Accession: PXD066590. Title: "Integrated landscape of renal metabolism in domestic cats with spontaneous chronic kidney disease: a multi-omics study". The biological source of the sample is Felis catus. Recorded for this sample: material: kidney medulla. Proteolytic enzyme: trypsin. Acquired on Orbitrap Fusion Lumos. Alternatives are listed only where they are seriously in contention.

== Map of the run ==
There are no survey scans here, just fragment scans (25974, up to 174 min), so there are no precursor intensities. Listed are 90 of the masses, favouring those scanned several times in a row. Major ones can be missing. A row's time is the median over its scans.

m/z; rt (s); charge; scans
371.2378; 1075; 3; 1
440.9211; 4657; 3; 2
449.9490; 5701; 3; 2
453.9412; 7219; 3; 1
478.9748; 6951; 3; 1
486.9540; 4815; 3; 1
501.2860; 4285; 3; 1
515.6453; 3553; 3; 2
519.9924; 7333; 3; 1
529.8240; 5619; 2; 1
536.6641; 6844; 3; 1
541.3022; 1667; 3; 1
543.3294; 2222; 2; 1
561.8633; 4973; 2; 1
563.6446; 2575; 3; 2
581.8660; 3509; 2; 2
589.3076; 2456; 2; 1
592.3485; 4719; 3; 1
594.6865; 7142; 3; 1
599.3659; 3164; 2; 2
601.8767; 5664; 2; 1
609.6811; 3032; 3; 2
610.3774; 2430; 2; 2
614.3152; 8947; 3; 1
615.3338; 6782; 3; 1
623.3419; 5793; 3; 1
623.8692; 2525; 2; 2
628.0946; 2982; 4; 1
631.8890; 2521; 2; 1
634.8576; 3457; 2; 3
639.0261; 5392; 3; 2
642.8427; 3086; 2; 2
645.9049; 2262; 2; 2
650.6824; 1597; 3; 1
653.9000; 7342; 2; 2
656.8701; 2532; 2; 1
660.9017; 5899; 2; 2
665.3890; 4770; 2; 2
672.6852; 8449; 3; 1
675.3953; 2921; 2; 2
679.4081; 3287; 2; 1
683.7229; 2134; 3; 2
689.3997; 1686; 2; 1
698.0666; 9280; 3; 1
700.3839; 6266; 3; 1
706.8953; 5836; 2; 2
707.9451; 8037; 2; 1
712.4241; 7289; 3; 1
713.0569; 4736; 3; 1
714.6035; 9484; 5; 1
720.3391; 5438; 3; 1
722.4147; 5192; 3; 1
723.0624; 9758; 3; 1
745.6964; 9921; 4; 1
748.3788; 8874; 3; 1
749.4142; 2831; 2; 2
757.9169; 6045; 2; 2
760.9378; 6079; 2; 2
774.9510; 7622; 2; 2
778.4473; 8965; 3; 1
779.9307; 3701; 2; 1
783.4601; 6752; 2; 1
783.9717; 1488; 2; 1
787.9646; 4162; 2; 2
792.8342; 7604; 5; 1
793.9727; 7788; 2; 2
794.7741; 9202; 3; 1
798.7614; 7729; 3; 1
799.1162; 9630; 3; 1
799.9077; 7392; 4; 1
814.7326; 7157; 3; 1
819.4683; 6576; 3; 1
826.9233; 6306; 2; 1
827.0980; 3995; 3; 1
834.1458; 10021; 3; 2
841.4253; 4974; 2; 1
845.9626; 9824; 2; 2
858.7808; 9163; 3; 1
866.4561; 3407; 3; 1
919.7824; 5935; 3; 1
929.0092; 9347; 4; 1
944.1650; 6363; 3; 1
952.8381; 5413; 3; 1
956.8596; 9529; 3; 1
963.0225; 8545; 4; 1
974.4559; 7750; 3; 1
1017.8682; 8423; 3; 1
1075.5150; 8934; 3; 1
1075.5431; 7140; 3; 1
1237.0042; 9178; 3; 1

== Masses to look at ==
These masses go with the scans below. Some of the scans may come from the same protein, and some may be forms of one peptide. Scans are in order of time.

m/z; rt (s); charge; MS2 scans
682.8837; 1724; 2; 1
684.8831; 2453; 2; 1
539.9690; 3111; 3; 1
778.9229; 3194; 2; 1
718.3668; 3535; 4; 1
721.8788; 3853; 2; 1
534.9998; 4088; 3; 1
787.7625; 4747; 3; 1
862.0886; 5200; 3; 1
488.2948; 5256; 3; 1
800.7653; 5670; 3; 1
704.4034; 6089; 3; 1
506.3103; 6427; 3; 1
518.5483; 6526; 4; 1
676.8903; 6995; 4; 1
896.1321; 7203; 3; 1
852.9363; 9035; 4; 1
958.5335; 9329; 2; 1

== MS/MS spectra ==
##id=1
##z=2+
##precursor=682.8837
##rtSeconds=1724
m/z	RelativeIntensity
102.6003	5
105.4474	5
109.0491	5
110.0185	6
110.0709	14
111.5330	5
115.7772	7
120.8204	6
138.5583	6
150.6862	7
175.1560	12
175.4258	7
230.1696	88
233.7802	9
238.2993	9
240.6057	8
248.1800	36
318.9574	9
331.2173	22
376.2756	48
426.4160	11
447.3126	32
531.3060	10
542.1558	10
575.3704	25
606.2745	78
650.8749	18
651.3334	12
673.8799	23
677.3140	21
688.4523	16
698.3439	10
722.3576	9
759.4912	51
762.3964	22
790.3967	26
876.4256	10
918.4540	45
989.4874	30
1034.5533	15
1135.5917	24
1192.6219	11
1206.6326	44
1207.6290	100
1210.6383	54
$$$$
Fragment assignments:
230.1696: whole tag
606.2745: b3
759.4912: y5
376.2756: y1
918.4540: b6
447.3126: y2
989.4874: b7
790.3967: b5
575.3704: y3
673.8799: p-H2O^2+
762.3964: a5
331.2173: b1
677.3140: b4
688.4523: y4
1034.5533: y7
Peptide matches:
- (+229.16)-TC(+57.02)DALQAK(+229.16) (near certain, 99%)

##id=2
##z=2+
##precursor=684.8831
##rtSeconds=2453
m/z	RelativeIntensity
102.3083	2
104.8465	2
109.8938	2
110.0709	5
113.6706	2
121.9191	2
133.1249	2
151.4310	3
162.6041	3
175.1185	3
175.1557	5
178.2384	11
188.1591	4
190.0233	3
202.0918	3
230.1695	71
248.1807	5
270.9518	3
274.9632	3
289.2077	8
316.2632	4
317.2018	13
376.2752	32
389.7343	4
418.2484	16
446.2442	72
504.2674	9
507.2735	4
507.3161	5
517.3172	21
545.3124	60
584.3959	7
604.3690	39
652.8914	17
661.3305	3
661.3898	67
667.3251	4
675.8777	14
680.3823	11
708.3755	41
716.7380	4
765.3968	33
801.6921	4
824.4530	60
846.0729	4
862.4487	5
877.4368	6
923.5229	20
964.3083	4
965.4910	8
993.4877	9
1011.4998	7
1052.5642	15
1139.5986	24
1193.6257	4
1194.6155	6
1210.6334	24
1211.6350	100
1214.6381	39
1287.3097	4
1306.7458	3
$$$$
Fragment assignments:
446.2442: b2
230.1695: whole tag
661.3898: y4
545.3124: b3
824.4530: y5
708.3755: b4
604.3690: y3
765.3968: b5
376.2752: y1
517.3172: a3
923.5229: y6
418.2484: a2
1052.5642: y7
675.8777: p-H2O^2+
317.2018: b1
680.3823: a4
993.4877: b7
965.4910: a7
289.2077: a1
507.3161: y2
862.4487: b6
Peptide matches:
- (+229.16)-SEVYGPMK(+229.16) (near certain, 99%)

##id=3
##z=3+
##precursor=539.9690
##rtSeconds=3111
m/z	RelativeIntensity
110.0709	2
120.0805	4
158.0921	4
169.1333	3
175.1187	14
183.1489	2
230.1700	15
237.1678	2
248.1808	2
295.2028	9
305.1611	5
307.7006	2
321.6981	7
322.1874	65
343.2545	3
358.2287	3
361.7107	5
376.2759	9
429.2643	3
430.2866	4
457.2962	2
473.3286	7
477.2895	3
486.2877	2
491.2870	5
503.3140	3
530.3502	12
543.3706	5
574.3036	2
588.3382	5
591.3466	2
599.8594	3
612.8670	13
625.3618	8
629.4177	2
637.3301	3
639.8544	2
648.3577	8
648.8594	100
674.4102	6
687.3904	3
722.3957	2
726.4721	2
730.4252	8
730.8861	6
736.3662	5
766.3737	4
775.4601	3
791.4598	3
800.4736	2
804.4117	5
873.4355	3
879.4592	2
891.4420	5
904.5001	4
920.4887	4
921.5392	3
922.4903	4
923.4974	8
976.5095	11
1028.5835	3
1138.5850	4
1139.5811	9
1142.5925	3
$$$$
Fragment assignments:
648.8594: b11^2+
322.1874: y2
230.1700: whole tag
175.1187: y1
976.5095: y8
625.3618: b5-NH3
321.6981: b5^2+
491.2870: b8^2+
305.1611: y2-NH3
361.7107: b6-NH3^2+
766.3737: y6
158.0921: y1-NH3
120.0805: immonium F
358.2287: b2
637.3301: y5
429.2643: b3
591.3466: b10^2+
879.4592: y7
722.3957: b12^2+
486.2877: b4
639.8544: b11-H2O^2+
Peptide matches:
- (+229.16)-GAAGRPLELSDFR (near certain, 99%)

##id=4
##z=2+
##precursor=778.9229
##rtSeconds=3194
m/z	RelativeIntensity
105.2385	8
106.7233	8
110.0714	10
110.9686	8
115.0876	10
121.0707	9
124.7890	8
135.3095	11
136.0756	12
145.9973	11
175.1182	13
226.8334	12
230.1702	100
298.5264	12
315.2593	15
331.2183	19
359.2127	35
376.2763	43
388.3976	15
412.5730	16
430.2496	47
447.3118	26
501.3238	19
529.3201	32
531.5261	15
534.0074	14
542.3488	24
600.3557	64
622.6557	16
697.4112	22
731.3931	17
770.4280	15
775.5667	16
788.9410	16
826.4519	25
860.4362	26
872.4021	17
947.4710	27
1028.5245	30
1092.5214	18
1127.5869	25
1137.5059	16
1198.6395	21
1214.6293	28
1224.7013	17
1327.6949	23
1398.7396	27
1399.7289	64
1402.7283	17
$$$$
Fragment assignments:
230.1702: whole tag
600.3557: b4
430.2496: b2
376.2763: y1
359.2127: b1
529.3201: b3
1028.5245: y7
947.4710: b7
860.4362: b6
447.3118: y2
826.4519: y5
1127.5869: y8
697.4112: y4
1198.6395: y9
331.2183: a1
501.3238: a3
1092.5214: b8-H2O
731.3931: b5
136.0756: immonium Y
Peptide matches:
- (+229.16)-EAVAMESYAK(+229.16) (near certain, 99%)

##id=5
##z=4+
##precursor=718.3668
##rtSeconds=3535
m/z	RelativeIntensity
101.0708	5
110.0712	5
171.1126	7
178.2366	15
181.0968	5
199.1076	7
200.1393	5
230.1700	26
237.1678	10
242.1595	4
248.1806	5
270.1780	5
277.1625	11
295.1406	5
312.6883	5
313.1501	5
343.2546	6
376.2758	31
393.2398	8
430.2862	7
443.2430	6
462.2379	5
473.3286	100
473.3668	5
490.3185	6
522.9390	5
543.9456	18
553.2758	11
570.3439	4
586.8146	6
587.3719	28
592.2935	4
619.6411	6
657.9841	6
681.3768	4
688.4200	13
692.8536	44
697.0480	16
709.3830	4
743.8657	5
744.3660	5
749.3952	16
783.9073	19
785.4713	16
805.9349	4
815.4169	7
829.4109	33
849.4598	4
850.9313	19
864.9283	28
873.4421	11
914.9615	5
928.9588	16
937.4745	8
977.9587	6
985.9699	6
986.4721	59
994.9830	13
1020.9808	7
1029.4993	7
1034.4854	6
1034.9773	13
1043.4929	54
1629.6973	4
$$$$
Fragment assignments:
473.3286: y2
986.4721: b15^2+
1043.4929: b16^2+
692.8536: b10^2+
829.4109: b12^2+
376.2758: y1
864.9283: b13^2+
587.3719: y3
230.1700: whole tag
749.3952: b11^2+
928.9588: b14^2+
785.4713: y5
1034.9773: b16-NH3^2+
688.4200: y4
553.2758: b12^3+
237.1678: y2^2+
393.2398: y5^2+
171.1126: PT-CO internal
199.1076: PT internal
430.2862: b2
343.2546: b1
586.8146: b8^2+
443.2430: b6^2+
619.6411: b14^3+
1034.4854: b16-H2O^2+
977.9587: b15-NH3^2+
657.9841: b15^3+
312.6883: b4^2+
110.0712: immonium H
181.0968: PT-H2O internal
295.1406: NPT-H2O internal
313.1501: NPT internal
101.0708: immonium Q
462.2379: b10^3+
570.3439: y3-NH3
Peptide matches:
- (+229.16)-ISHGFNMRPDLC(+57.02)AQDNPTNPK(+229.16) (near certain, 99%)

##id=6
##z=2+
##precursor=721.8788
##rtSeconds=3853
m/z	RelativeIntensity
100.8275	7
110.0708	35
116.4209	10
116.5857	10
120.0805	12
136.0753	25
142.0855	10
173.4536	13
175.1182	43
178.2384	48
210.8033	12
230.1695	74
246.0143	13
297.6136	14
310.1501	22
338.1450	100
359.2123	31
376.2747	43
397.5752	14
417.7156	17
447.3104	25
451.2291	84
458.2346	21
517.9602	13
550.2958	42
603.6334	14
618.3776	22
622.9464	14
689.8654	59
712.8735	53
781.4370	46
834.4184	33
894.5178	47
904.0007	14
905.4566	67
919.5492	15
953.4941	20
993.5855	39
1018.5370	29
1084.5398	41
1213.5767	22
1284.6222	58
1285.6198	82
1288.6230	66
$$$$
Fragment assignments:
230.1695: whole tag
905.4566: b7
712.8735: p-H2O^2+
175.1182: y1
1084.5398: y10
834.4184: b6
359.2123: b1
1018.5370: b8
136.0753: immonium Y
953.4941: y9
Peptide matches:
- (+229.16)-EMGSSIALYSR (near certain, 99%)

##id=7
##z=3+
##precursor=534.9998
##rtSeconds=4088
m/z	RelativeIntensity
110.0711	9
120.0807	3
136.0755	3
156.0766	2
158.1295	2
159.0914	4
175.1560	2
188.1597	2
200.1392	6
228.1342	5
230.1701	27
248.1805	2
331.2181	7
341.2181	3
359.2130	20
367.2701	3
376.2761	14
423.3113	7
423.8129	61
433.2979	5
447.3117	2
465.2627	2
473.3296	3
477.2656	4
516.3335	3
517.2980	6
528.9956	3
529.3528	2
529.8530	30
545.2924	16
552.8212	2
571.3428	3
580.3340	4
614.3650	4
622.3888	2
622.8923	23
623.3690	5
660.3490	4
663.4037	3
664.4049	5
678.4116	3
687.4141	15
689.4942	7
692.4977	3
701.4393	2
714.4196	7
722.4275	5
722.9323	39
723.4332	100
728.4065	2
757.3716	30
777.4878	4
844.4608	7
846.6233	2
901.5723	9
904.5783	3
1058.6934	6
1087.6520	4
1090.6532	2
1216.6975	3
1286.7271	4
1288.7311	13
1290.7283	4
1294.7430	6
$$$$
Fragment assignments:
423.8129: y3^2+
529.8530: y5^2+
757.3716: b4
230.1701: whole tag
622.8923: y6^2+
359.2130: b1
545.2924: b2
376.2761: y1
331.2181: a1
1058.6934: y5
517.2980: a2
159.0914: immonium W
614.3650: b6^2+
528.9956: p-H2O^3+
367.2701: y2^2+
846.6233: y3
Peptide matches:
- (+229.16)-EWPDLK(+229.16)K(+229.16) (near certain, 98%)

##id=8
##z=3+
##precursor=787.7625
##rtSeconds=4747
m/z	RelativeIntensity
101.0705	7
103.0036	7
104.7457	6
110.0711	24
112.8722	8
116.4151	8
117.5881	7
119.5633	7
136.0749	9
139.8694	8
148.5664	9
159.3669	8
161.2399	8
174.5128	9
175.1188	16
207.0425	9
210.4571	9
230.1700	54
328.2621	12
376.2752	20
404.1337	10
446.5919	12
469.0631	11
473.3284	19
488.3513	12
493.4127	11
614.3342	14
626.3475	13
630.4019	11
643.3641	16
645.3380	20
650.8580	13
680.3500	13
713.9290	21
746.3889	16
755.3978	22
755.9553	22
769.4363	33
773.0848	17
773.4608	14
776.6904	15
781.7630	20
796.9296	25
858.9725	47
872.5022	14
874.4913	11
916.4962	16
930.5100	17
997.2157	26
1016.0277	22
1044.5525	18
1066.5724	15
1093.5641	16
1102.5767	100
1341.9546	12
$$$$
Fragment assignments:
230.1700: whole tag
858.9725: y15^2+
769.4363: y7
796.9296: b12^2+
1016.0277: y18^2+
781.7630: p-H2O^3+
645.3380: b4
1044.5525: b8-NH3
930.5100: b15^2+
175.1188: y1
746.3889: b5
916.4962: y8
650.8580: y11^2+
101.0705: immonium Q
Peptide matches:
- (+229.16)-TAQDTLTTVREFPVAQQAR (very likely, 90%)

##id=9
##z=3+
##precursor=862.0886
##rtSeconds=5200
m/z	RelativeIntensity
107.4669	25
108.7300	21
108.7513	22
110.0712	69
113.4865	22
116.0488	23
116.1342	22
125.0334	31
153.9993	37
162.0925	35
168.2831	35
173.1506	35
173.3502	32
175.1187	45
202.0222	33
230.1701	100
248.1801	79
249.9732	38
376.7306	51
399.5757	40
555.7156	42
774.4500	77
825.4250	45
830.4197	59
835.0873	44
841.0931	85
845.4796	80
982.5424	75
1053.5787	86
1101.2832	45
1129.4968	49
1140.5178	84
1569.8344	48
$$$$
Fragment assignments:
230.1701: whole tag
1053.5787: y10
1140.5178: b9
845.4796: y8
774.4500: y7
982.5424: y9
110.0712: immonium H
175.1187: y1
Peptide matches:
- (+229.16)-TVYGGGC(+57.02)SEMLM(+15.99)AHAVTQLASR (toss-up, 45%)
- (+229.16)-TVYGGGC(+57.02)SEM(+15.99)LMAHAVTQLASR (toss-up, 45%)
The peaks do not settle the modification site.

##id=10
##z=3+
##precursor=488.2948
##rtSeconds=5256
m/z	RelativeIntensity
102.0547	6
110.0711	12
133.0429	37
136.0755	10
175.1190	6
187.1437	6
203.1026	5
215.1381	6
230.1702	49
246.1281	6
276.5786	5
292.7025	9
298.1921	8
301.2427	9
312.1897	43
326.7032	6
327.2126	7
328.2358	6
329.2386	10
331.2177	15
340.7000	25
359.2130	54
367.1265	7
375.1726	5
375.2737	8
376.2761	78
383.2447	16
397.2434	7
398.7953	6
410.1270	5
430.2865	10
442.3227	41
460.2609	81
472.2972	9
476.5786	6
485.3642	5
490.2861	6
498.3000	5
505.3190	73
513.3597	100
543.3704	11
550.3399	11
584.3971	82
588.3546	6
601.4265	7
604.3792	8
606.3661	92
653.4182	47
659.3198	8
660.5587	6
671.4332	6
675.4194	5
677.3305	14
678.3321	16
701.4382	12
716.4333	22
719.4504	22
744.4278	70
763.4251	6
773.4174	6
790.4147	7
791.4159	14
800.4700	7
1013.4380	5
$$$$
Fragment assignments:
513.3597: b3
606.3661: y3
584.3971: b4
376.2761: y1
505.3190: y2
744.4278: b5
230.1702: whole tag
442.3227: b2
133.0429: immonium C(cam)
716.4333: a5
719.4504: y4
701.4382: y4-H2O
329.2386: b1
301.2427: a1
588.3546: y3-H2O
187.1437: LT-CO internal
215.1381: LT internal
102.0547: immonium E
485.3642: a3
375.1726: C(+57.02)LT internal
Peptide matches:
- (+229.16)-VLAAC(+57.02)LTEK(+229.16) (near certain, 99%)

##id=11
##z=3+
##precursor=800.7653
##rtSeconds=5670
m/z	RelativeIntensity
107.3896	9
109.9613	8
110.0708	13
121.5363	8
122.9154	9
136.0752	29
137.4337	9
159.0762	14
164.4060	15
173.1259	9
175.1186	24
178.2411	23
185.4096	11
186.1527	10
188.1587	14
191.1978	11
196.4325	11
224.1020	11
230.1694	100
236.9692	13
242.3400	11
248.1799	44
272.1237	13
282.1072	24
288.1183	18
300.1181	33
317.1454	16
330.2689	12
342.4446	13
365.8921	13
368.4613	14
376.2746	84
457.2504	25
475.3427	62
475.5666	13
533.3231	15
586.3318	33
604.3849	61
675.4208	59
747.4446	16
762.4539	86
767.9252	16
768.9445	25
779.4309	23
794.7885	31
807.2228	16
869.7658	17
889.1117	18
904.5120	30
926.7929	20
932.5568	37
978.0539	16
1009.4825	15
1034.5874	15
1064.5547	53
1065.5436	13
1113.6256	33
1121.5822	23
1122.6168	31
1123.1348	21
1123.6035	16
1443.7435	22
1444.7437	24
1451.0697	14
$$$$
Fragment assignments:
230.1694: whole tag
762.4539: y5
376.2746: y1
475.3427: y2
604.3849: y3
675.4208: y4
1064.5547: b7
932.5568: y7
300.1181: b3-H2O
904.5120: y13^2+
136.0752: immonium Y
1121.5822: b8
288.1183: SAE internal
317.1454: STQ internal
978.0539: y14^2+
Peptide matches:
- (+42.01)-SSTQFNK(+229.16)GPSYGLSAEVK(+229.16) (near certain, 99%)

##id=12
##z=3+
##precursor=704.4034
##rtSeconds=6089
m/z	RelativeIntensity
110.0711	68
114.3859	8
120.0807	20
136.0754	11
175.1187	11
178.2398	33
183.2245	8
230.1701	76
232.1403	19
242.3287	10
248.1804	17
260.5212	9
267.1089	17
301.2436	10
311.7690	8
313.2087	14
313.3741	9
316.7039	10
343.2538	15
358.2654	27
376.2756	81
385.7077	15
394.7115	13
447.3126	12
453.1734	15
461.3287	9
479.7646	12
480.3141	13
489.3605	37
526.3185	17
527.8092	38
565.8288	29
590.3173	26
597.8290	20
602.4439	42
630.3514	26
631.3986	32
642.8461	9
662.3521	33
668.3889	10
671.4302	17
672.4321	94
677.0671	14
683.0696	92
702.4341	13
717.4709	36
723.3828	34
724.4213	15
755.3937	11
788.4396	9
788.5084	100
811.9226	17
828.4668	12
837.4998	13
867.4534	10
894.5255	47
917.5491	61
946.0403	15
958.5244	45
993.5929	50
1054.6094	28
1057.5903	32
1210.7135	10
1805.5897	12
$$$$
Fragment assignments:
788.5084: y5
683.0696: p-CH4SO^3+
376.2756: y1
230.1701: whole tag
110.0711: immonium H
917.5491: y6
993.5929: b8-CH4SO
894.5255: b7-CH4SO
958.5244: b7
602.4439: y3
527.8092: y7^2+
489.3605: y2
717.4709: y4
662.3521: b10^2+
1057.5903: b8
1054.6094: y7
358.2654: y1-H2O
590.3173: b3
597.8290: b9^2+
267.1089: HE internal
526.3185: b3-CH4SO
811.9226: b13^2+
453.1734: HEAD internal
724.4213: b5-CH4SO
837.4998: b6-CH4SO
Peptide matches:
- (+229.16)-M(+15.99)VNPTLGVHEADLLK(+229.16) (near certain, 99%)

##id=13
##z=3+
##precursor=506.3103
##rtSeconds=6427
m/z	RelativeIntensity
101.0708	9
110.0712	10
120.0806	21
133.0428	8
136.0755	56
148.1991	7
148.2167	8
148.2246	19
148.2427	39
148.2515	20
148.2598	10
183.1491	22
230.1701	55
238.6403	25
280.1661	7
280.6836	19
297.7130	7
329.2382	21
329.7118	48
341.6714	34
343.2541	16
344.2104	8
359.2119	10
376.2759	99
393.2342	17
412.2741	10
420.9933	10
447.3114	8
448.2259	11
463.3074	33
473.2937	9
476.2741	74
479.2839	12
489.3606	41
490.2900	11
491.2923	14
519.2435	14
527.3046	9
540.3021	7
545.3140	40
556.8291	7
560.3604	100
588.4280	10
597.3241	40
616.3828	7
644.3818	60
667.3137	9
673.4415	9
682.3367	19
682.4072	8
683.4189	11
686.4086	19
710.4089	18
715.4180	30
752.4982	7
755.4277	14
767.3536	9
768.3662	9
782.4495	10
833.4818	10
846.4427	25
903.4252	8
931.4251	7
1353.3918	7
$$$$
Fragment assignments:
560.3604: y3
376.2759: y1
476.2741: b2
230.1701: whole tag
463.3074: y2
329.2382: b1
280.6836: y3^2+
686.4086: b4
755.4277: b5-H2O
412.2741: b2-CH4SO
Peptide matches:
- (+229.16)-VM(+15.99)LPSLAPSK(+229.16) (near certain, 99%)

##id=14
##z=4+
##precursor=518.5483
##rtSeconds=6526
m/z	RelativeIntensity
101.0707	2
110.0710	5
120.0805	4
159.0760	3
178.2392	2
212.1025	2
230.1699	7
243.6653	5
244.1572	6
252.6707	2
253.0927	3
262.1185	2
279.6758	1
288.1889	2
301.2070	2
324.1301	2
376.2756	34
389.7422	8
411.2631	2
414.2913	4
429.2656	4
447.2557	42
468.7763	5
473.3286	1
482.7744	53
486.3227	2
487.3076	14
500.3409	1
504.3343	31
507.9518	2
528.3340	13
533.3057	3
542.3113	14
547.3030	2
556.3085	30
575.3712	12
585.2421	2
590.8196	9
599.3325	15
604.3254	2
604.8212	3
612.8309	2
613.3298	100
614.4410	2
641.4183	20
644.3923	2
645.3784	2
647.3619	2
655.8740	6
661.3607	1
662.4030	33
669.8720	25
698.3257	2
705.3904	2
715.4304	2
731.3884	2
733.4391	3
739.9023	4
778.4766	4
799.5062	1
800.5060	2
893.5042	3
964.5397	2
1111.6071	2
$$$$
Fragment assignments:
613.3298: b9^2+
482.7744: b7^2+
447.2557: b6^2+
376.2756: y1
662.4030: y4
504.3343: y2
556.3085: b8^2+
669.8720: b10^2+
641.4183: b4
487.3076: y2-NH3
528.3340: b3
575.3712: y3
389.7422: b5^2+
230.1699: whole tag
244.1572: y2-NH3^2+
110.0710: immonium H
120.0805: immonium F
778.4766: b5
739.9023: b12-H2O^2+
429.2656: b2
893.5042: b6
159.0760: AS internal
253.0927: HD internal
733.4391: y5
604.8212: b9-NH3^2+
705.3904: b11^2+
604.3254: b9-H2O^2+
101.0707: immonium Q
644.3923: y4-H2O
715.4304: y5-H2O
645.3784: y4-NH3
252.6707: y2^2+
301.2070: b1
288.1889: y3^2+
964.5397: b7
486.3227: y2-H2O
262.1185: FN internal
547.3030: b8-H2O^2+
1111.6071: b8
324.1301: HDA internal
500.3409: a3
661.3607: b10-NH3^2+
279.6758: y3-NH3^2+
Peptide matches:
- (+229.16)-AQVIHDAFNLASAQK(+229.16) (near certain, 99%)

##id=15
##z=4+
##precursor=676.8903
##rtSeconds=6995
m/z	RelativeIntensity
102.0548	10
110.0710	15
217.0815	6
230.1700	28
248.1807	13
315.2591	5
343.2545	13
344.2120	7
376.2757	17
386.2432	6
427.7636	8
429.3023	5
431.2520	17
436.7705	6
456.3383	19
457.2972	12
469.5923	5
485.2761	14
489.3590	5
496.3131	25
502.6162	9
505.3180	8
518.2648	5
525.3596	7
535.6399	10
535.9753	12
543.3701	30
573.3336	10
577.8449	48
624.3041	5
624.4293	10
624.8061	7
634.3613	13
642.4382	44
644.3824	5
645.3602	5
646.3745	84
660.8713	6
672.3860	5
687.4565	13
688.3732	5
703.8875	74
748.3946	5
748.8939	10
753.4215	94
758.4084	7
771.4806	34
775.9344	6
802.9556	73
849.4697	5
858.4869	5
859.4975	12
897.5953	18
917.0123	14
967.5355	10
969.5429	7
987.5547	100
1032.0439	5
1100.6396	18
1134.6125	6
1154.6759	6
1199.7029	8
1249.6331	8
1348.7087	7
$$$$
Fragment assignments:
987.5547: b7
753.4215: y8^2+
646.3745: y6^2+
703.8875: y7^2+
802.9556: y9^2+
577.8449: y5^2+
642.4382: b4
771.4806: b5
543.3701: b3
230.1700: whole tag
496.3131: y4^2+
456.3383: b2
1100.6396: b8
431.2520: y6^3+
376.2757: y1
110.0710: immonium H
917.0123: y11^2+
634.3613: y3
343.2545: b1
859.4975: y10^2+
535.9753: y9^3+ isotope
573.3336: y10^3+
535.6399: y9^3+
624.4293: b4-H2O
102.0548: immonium E
967.5355: y12^2+
502.6162: y8^3+
505.3180: y2
1199.7029: b9
969.5429: b7-H2O
525.3596: b3-H2O
1154.6759: y5
217.0815: TD internal
775.9344: b12^2+
315.2591: a1
672.3860: p-H2O^4+
469.5923: y7^3+
645.3602: y12^3+
688.3732: y13^3+
Peptide matches:
- (+229.16)-LISVETDIVVDHYK(+229.16)EEK(+229.16) (near certain, 99%)

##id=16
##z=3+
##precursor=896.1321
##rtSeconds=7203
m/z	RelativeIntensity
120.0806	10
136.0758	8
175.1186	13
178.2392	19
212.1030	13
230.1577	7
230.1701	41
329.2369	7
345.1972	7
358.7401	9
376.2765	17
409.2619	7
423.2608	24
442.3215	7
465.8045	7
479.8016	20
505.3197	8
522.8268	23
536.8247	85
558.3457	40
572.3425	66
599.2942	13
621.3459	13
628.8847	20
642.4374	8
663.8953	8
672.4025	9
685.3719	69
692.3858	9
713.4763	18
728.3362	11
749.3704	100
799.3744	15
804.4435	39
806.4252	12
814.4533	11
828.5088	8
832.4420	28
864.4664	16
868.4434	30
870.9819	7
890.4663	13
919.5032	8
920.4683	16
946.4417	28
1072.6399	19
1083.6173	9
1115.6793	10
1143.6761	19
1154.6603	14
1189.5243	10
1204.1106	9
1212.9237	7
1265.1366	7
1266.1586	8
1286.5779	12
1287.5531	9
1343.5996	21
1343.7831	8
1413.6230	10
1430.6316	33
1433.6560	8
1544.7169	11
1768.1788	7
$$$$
Fragment assignments:
536.8247: b5^2+
572.3425: b6^2+
230.1701: whole tag
1430.6316: y12
946.4417: y7
423.2608: b3^2+
1343.5996: y11
479.8016: b4^2+
628.8847: b7^2+
1072.6399: b5
1143.6761: b6
799.3744: y6
212.1030: PN internal
175.1186: y1
599.2942: y4
890.4663: p-NH3^3+
1286.5779: y10
728.3362: y5
120.0806: immonium F
1189.5243: y9
1115.6793: a6
358.7401: b2^2+
672.4025: b8^2+
1343.7831: b8
136.0758: immonium Y
870.9819: b12^2+
Peptide matches:
- (+229.16)-K(+229.16)EELNAISGPNEFAEFYNR (near certain, 99%)

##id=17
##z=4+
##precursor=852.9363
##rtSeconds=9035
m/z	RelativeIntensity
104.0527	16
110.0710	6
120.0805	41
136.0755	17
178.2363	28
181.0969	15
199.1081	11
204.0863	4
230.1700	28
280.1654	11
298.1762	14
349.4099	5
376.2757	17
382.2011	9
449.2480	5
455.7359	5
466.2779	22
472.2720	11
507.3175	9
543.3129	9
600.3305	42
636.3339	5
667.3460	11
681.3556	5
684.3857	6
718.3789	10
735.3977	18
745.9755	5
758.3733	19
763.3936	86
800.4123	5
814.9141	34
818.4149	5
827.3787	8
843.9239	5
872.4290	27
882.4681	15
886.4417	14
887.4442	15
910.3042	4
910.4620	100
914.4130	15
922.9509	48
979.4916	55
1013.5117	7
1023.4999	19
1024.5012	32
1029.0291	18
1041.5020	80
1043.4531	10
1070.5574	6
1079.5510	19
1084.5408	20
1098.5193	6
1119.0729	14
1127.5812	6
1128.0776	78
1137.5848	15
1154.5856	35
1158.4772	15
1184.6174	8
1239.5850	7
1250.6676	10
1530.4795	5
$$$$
Fragment assignments:
910.4620: b6
763.3936: b5
1041.5020: b7
1128.0776: y15^2+
979.4916: y12^2+
922.9509: y11^2+
600.3305: b4
120.0805: immonium F
1154.5856: b8
814.9141: y9^2+
230.1700: whole tag
872.4290: y10^2+
1079.5510: y14^2+
758.3733: y8^2+
1023.4999: b7-H2O
735.3977: a5
1029.0291: y13^2+
376.2757: y1
136.0755: immonium Y
104.0527: immonium M
914.4130: y5
882.4681: a6
181.0969: PT-H2O internal
1158.4772: y7
1119.0729: y15-H2O^2+
298.1762: PTV internal
199.1081: PT internal
667.3460: y3
472.2720: b2
280.1654: PTV-H2O internal
1043.4531: y6
543.3129: b3
507.3175: y2
827.3787: y4
1184.6174: y16^2+
1013.5117: a7
Peptide matches:
- (+229.16)-NQAGYFMLPTVITDIK(+229.16)DESC(+57.02)C(+57.02)MK(+229.16) (near certain, 99%)

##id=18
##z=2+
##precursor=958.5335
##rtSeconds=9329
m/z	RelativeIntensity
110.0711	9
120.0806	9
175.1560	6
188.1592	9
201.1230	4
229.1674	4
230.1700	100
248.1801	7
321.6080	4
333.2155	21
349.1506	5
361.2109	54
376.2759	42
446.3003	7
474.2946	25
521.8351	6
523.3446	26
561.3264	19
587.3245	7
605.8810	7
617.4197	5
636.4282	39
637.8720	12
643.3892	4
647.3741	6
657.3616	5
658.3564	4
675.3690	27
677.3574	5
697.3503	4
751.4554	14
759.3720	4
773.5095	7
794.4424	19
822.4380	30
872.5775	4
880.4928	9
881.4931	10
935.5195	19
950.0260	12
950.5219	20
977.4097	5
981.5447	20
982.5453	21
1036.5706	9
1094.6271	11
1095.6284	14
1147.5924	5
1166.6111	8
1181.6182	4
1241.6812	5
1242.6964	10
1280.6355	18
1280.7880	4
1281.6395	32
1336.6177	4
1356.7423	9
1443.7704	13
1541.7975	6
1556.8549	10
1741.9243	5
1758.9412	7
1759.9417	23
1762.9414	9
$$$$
Fragment assignments:
230.1700: whole tag
361.2109: b1
376.2759: y1
636.4282: y3
822.4380: b5
675.3690: b4
523.3446: y2
474.2946: b2
333.2155: a1
982.5453: y6 isotope
950.5219: p-NH3^2+ isotope
981.5447: y6
561.3264: b3
935.5195: b6
794.4424: a5
1280.6355: b9
751.4554: y4
1095.6284: y7 isotope
950.0260: p-NH3^2+
1094.6271: y7
881.4931: y5 isotope
880.4928: y5
1036.5706: b7
120.0806: immonium F
446.3003: a2
647.3741: a4
349.1506: SNF internal
657.3616: b4-H2O
1147.5924: b8-H2O
201.1230: LS internal
Peptide matches:
- (+229.16)-MLSNFLTEDLFK(+229.16) (near certain, 99%)

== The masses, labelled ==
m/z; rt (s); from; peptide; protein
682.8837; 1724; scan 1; (+229.16)-TC(+57.02)DALQAK(+229.16); NNT
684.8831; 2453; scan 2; (+229.16)-SEVYGPMK(+229.16); ANPEP
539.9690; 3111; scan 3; (+229.16)-GAAGRPLELSDFR; TMPO
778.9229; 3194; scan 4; (+229.16)-EAVAMESYAK(+229.16); CCT2
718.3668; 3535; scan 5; (+229.16)-ISHGFNMRPDLC(+57.02)AQDNPTNPK(+229.16); ACMSD
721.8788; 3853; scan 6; (+229.16)-EMGSSIALYSR; TRAP1
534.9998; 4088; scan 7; (+229.16)-EWPDLK(+229.16)K(+229.16); ACMSD
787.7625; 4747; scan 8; (+229.16)-TAQDTLTTVREFPVAQQAR; APOC3
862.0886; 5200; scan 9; (+229.16)-TVYGGGC(+57.02)SEMLM(+15.99)AHAVTQLASR (site uncertain); CCT2
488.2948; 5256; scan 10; (+229.16)-VLAAC(+57.02)LTEK(+229.16); RDH16
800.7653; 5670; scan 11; (+42.01)-SSTQFNK(+229.16)GPSYGLSAEVK(+229.16); CNN2
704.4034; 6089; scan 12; (+229.16)-M(+15.99)VNPTLGVHEADLLK(+229.16); NNT
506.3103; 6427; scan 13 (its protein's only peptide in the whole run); (+229.16)-VM(+15.99)LPSLAPSK(+229.16); PALM2AKAP2 (rests on one peptide)
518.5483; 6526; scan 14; (+229.16)-AQVIHDAFNLASAQK(+229.16); ANPEP
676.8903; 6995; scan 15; (+229.16)-LISVETDIVVDHYK(+229.16)EEK(+229.16); TRAP1
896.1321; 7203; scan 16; (+229.16)-K(+229.16)EELNAISGPNEFAEFYNR; SF3A3
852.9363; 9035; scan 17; (+229.16)-NQAGYFMLPTVITDIK(+229.16)DESC(+57.02)C(+57.02)MK(+229.16); ALDH8A1
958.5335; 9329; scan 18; (+229.16)-MLSNFLTEDLFK(+229.16); ANPEP

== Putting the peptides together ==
- Scans 1 and 12: 2 peptides of proton-translocating NAD(P)(+) transhydrogenase (NNT, A0ABI7ZK95). These scans cover residues 134-148 and 1074-1081 of its 1088 residues.
- Scans 2, 14 and 18: 3 peptides of Aminopeptidase N (ANPEP, P79171). These scans cover residues 485-496, 660-674 and 713-720 of its 967 residues.
- Scans 4 and 9: 2 peptides of T-complex protein 1 subunit beta (CCT2, A0ABI7WXP9). These scans cover residues 406-427 and 432-441 of its 535 residues.
- Scans 5 and 7: 2 peptides of 2-amino-3-carboxymuconate-6-semialdehyde decarboxylase (ACMSD, A0ABI7Y5Y0). These scans cover residues 13-19 and 236-256 of its 336 residues.
- Scans 6 and 15: 2 peptides of Histidine kinase/HSP90-like ATPase domain-containing protein (TRAP1, A0ABI7WSF0). These scans cover residues 372-382 and 561-577 of its 718 residues.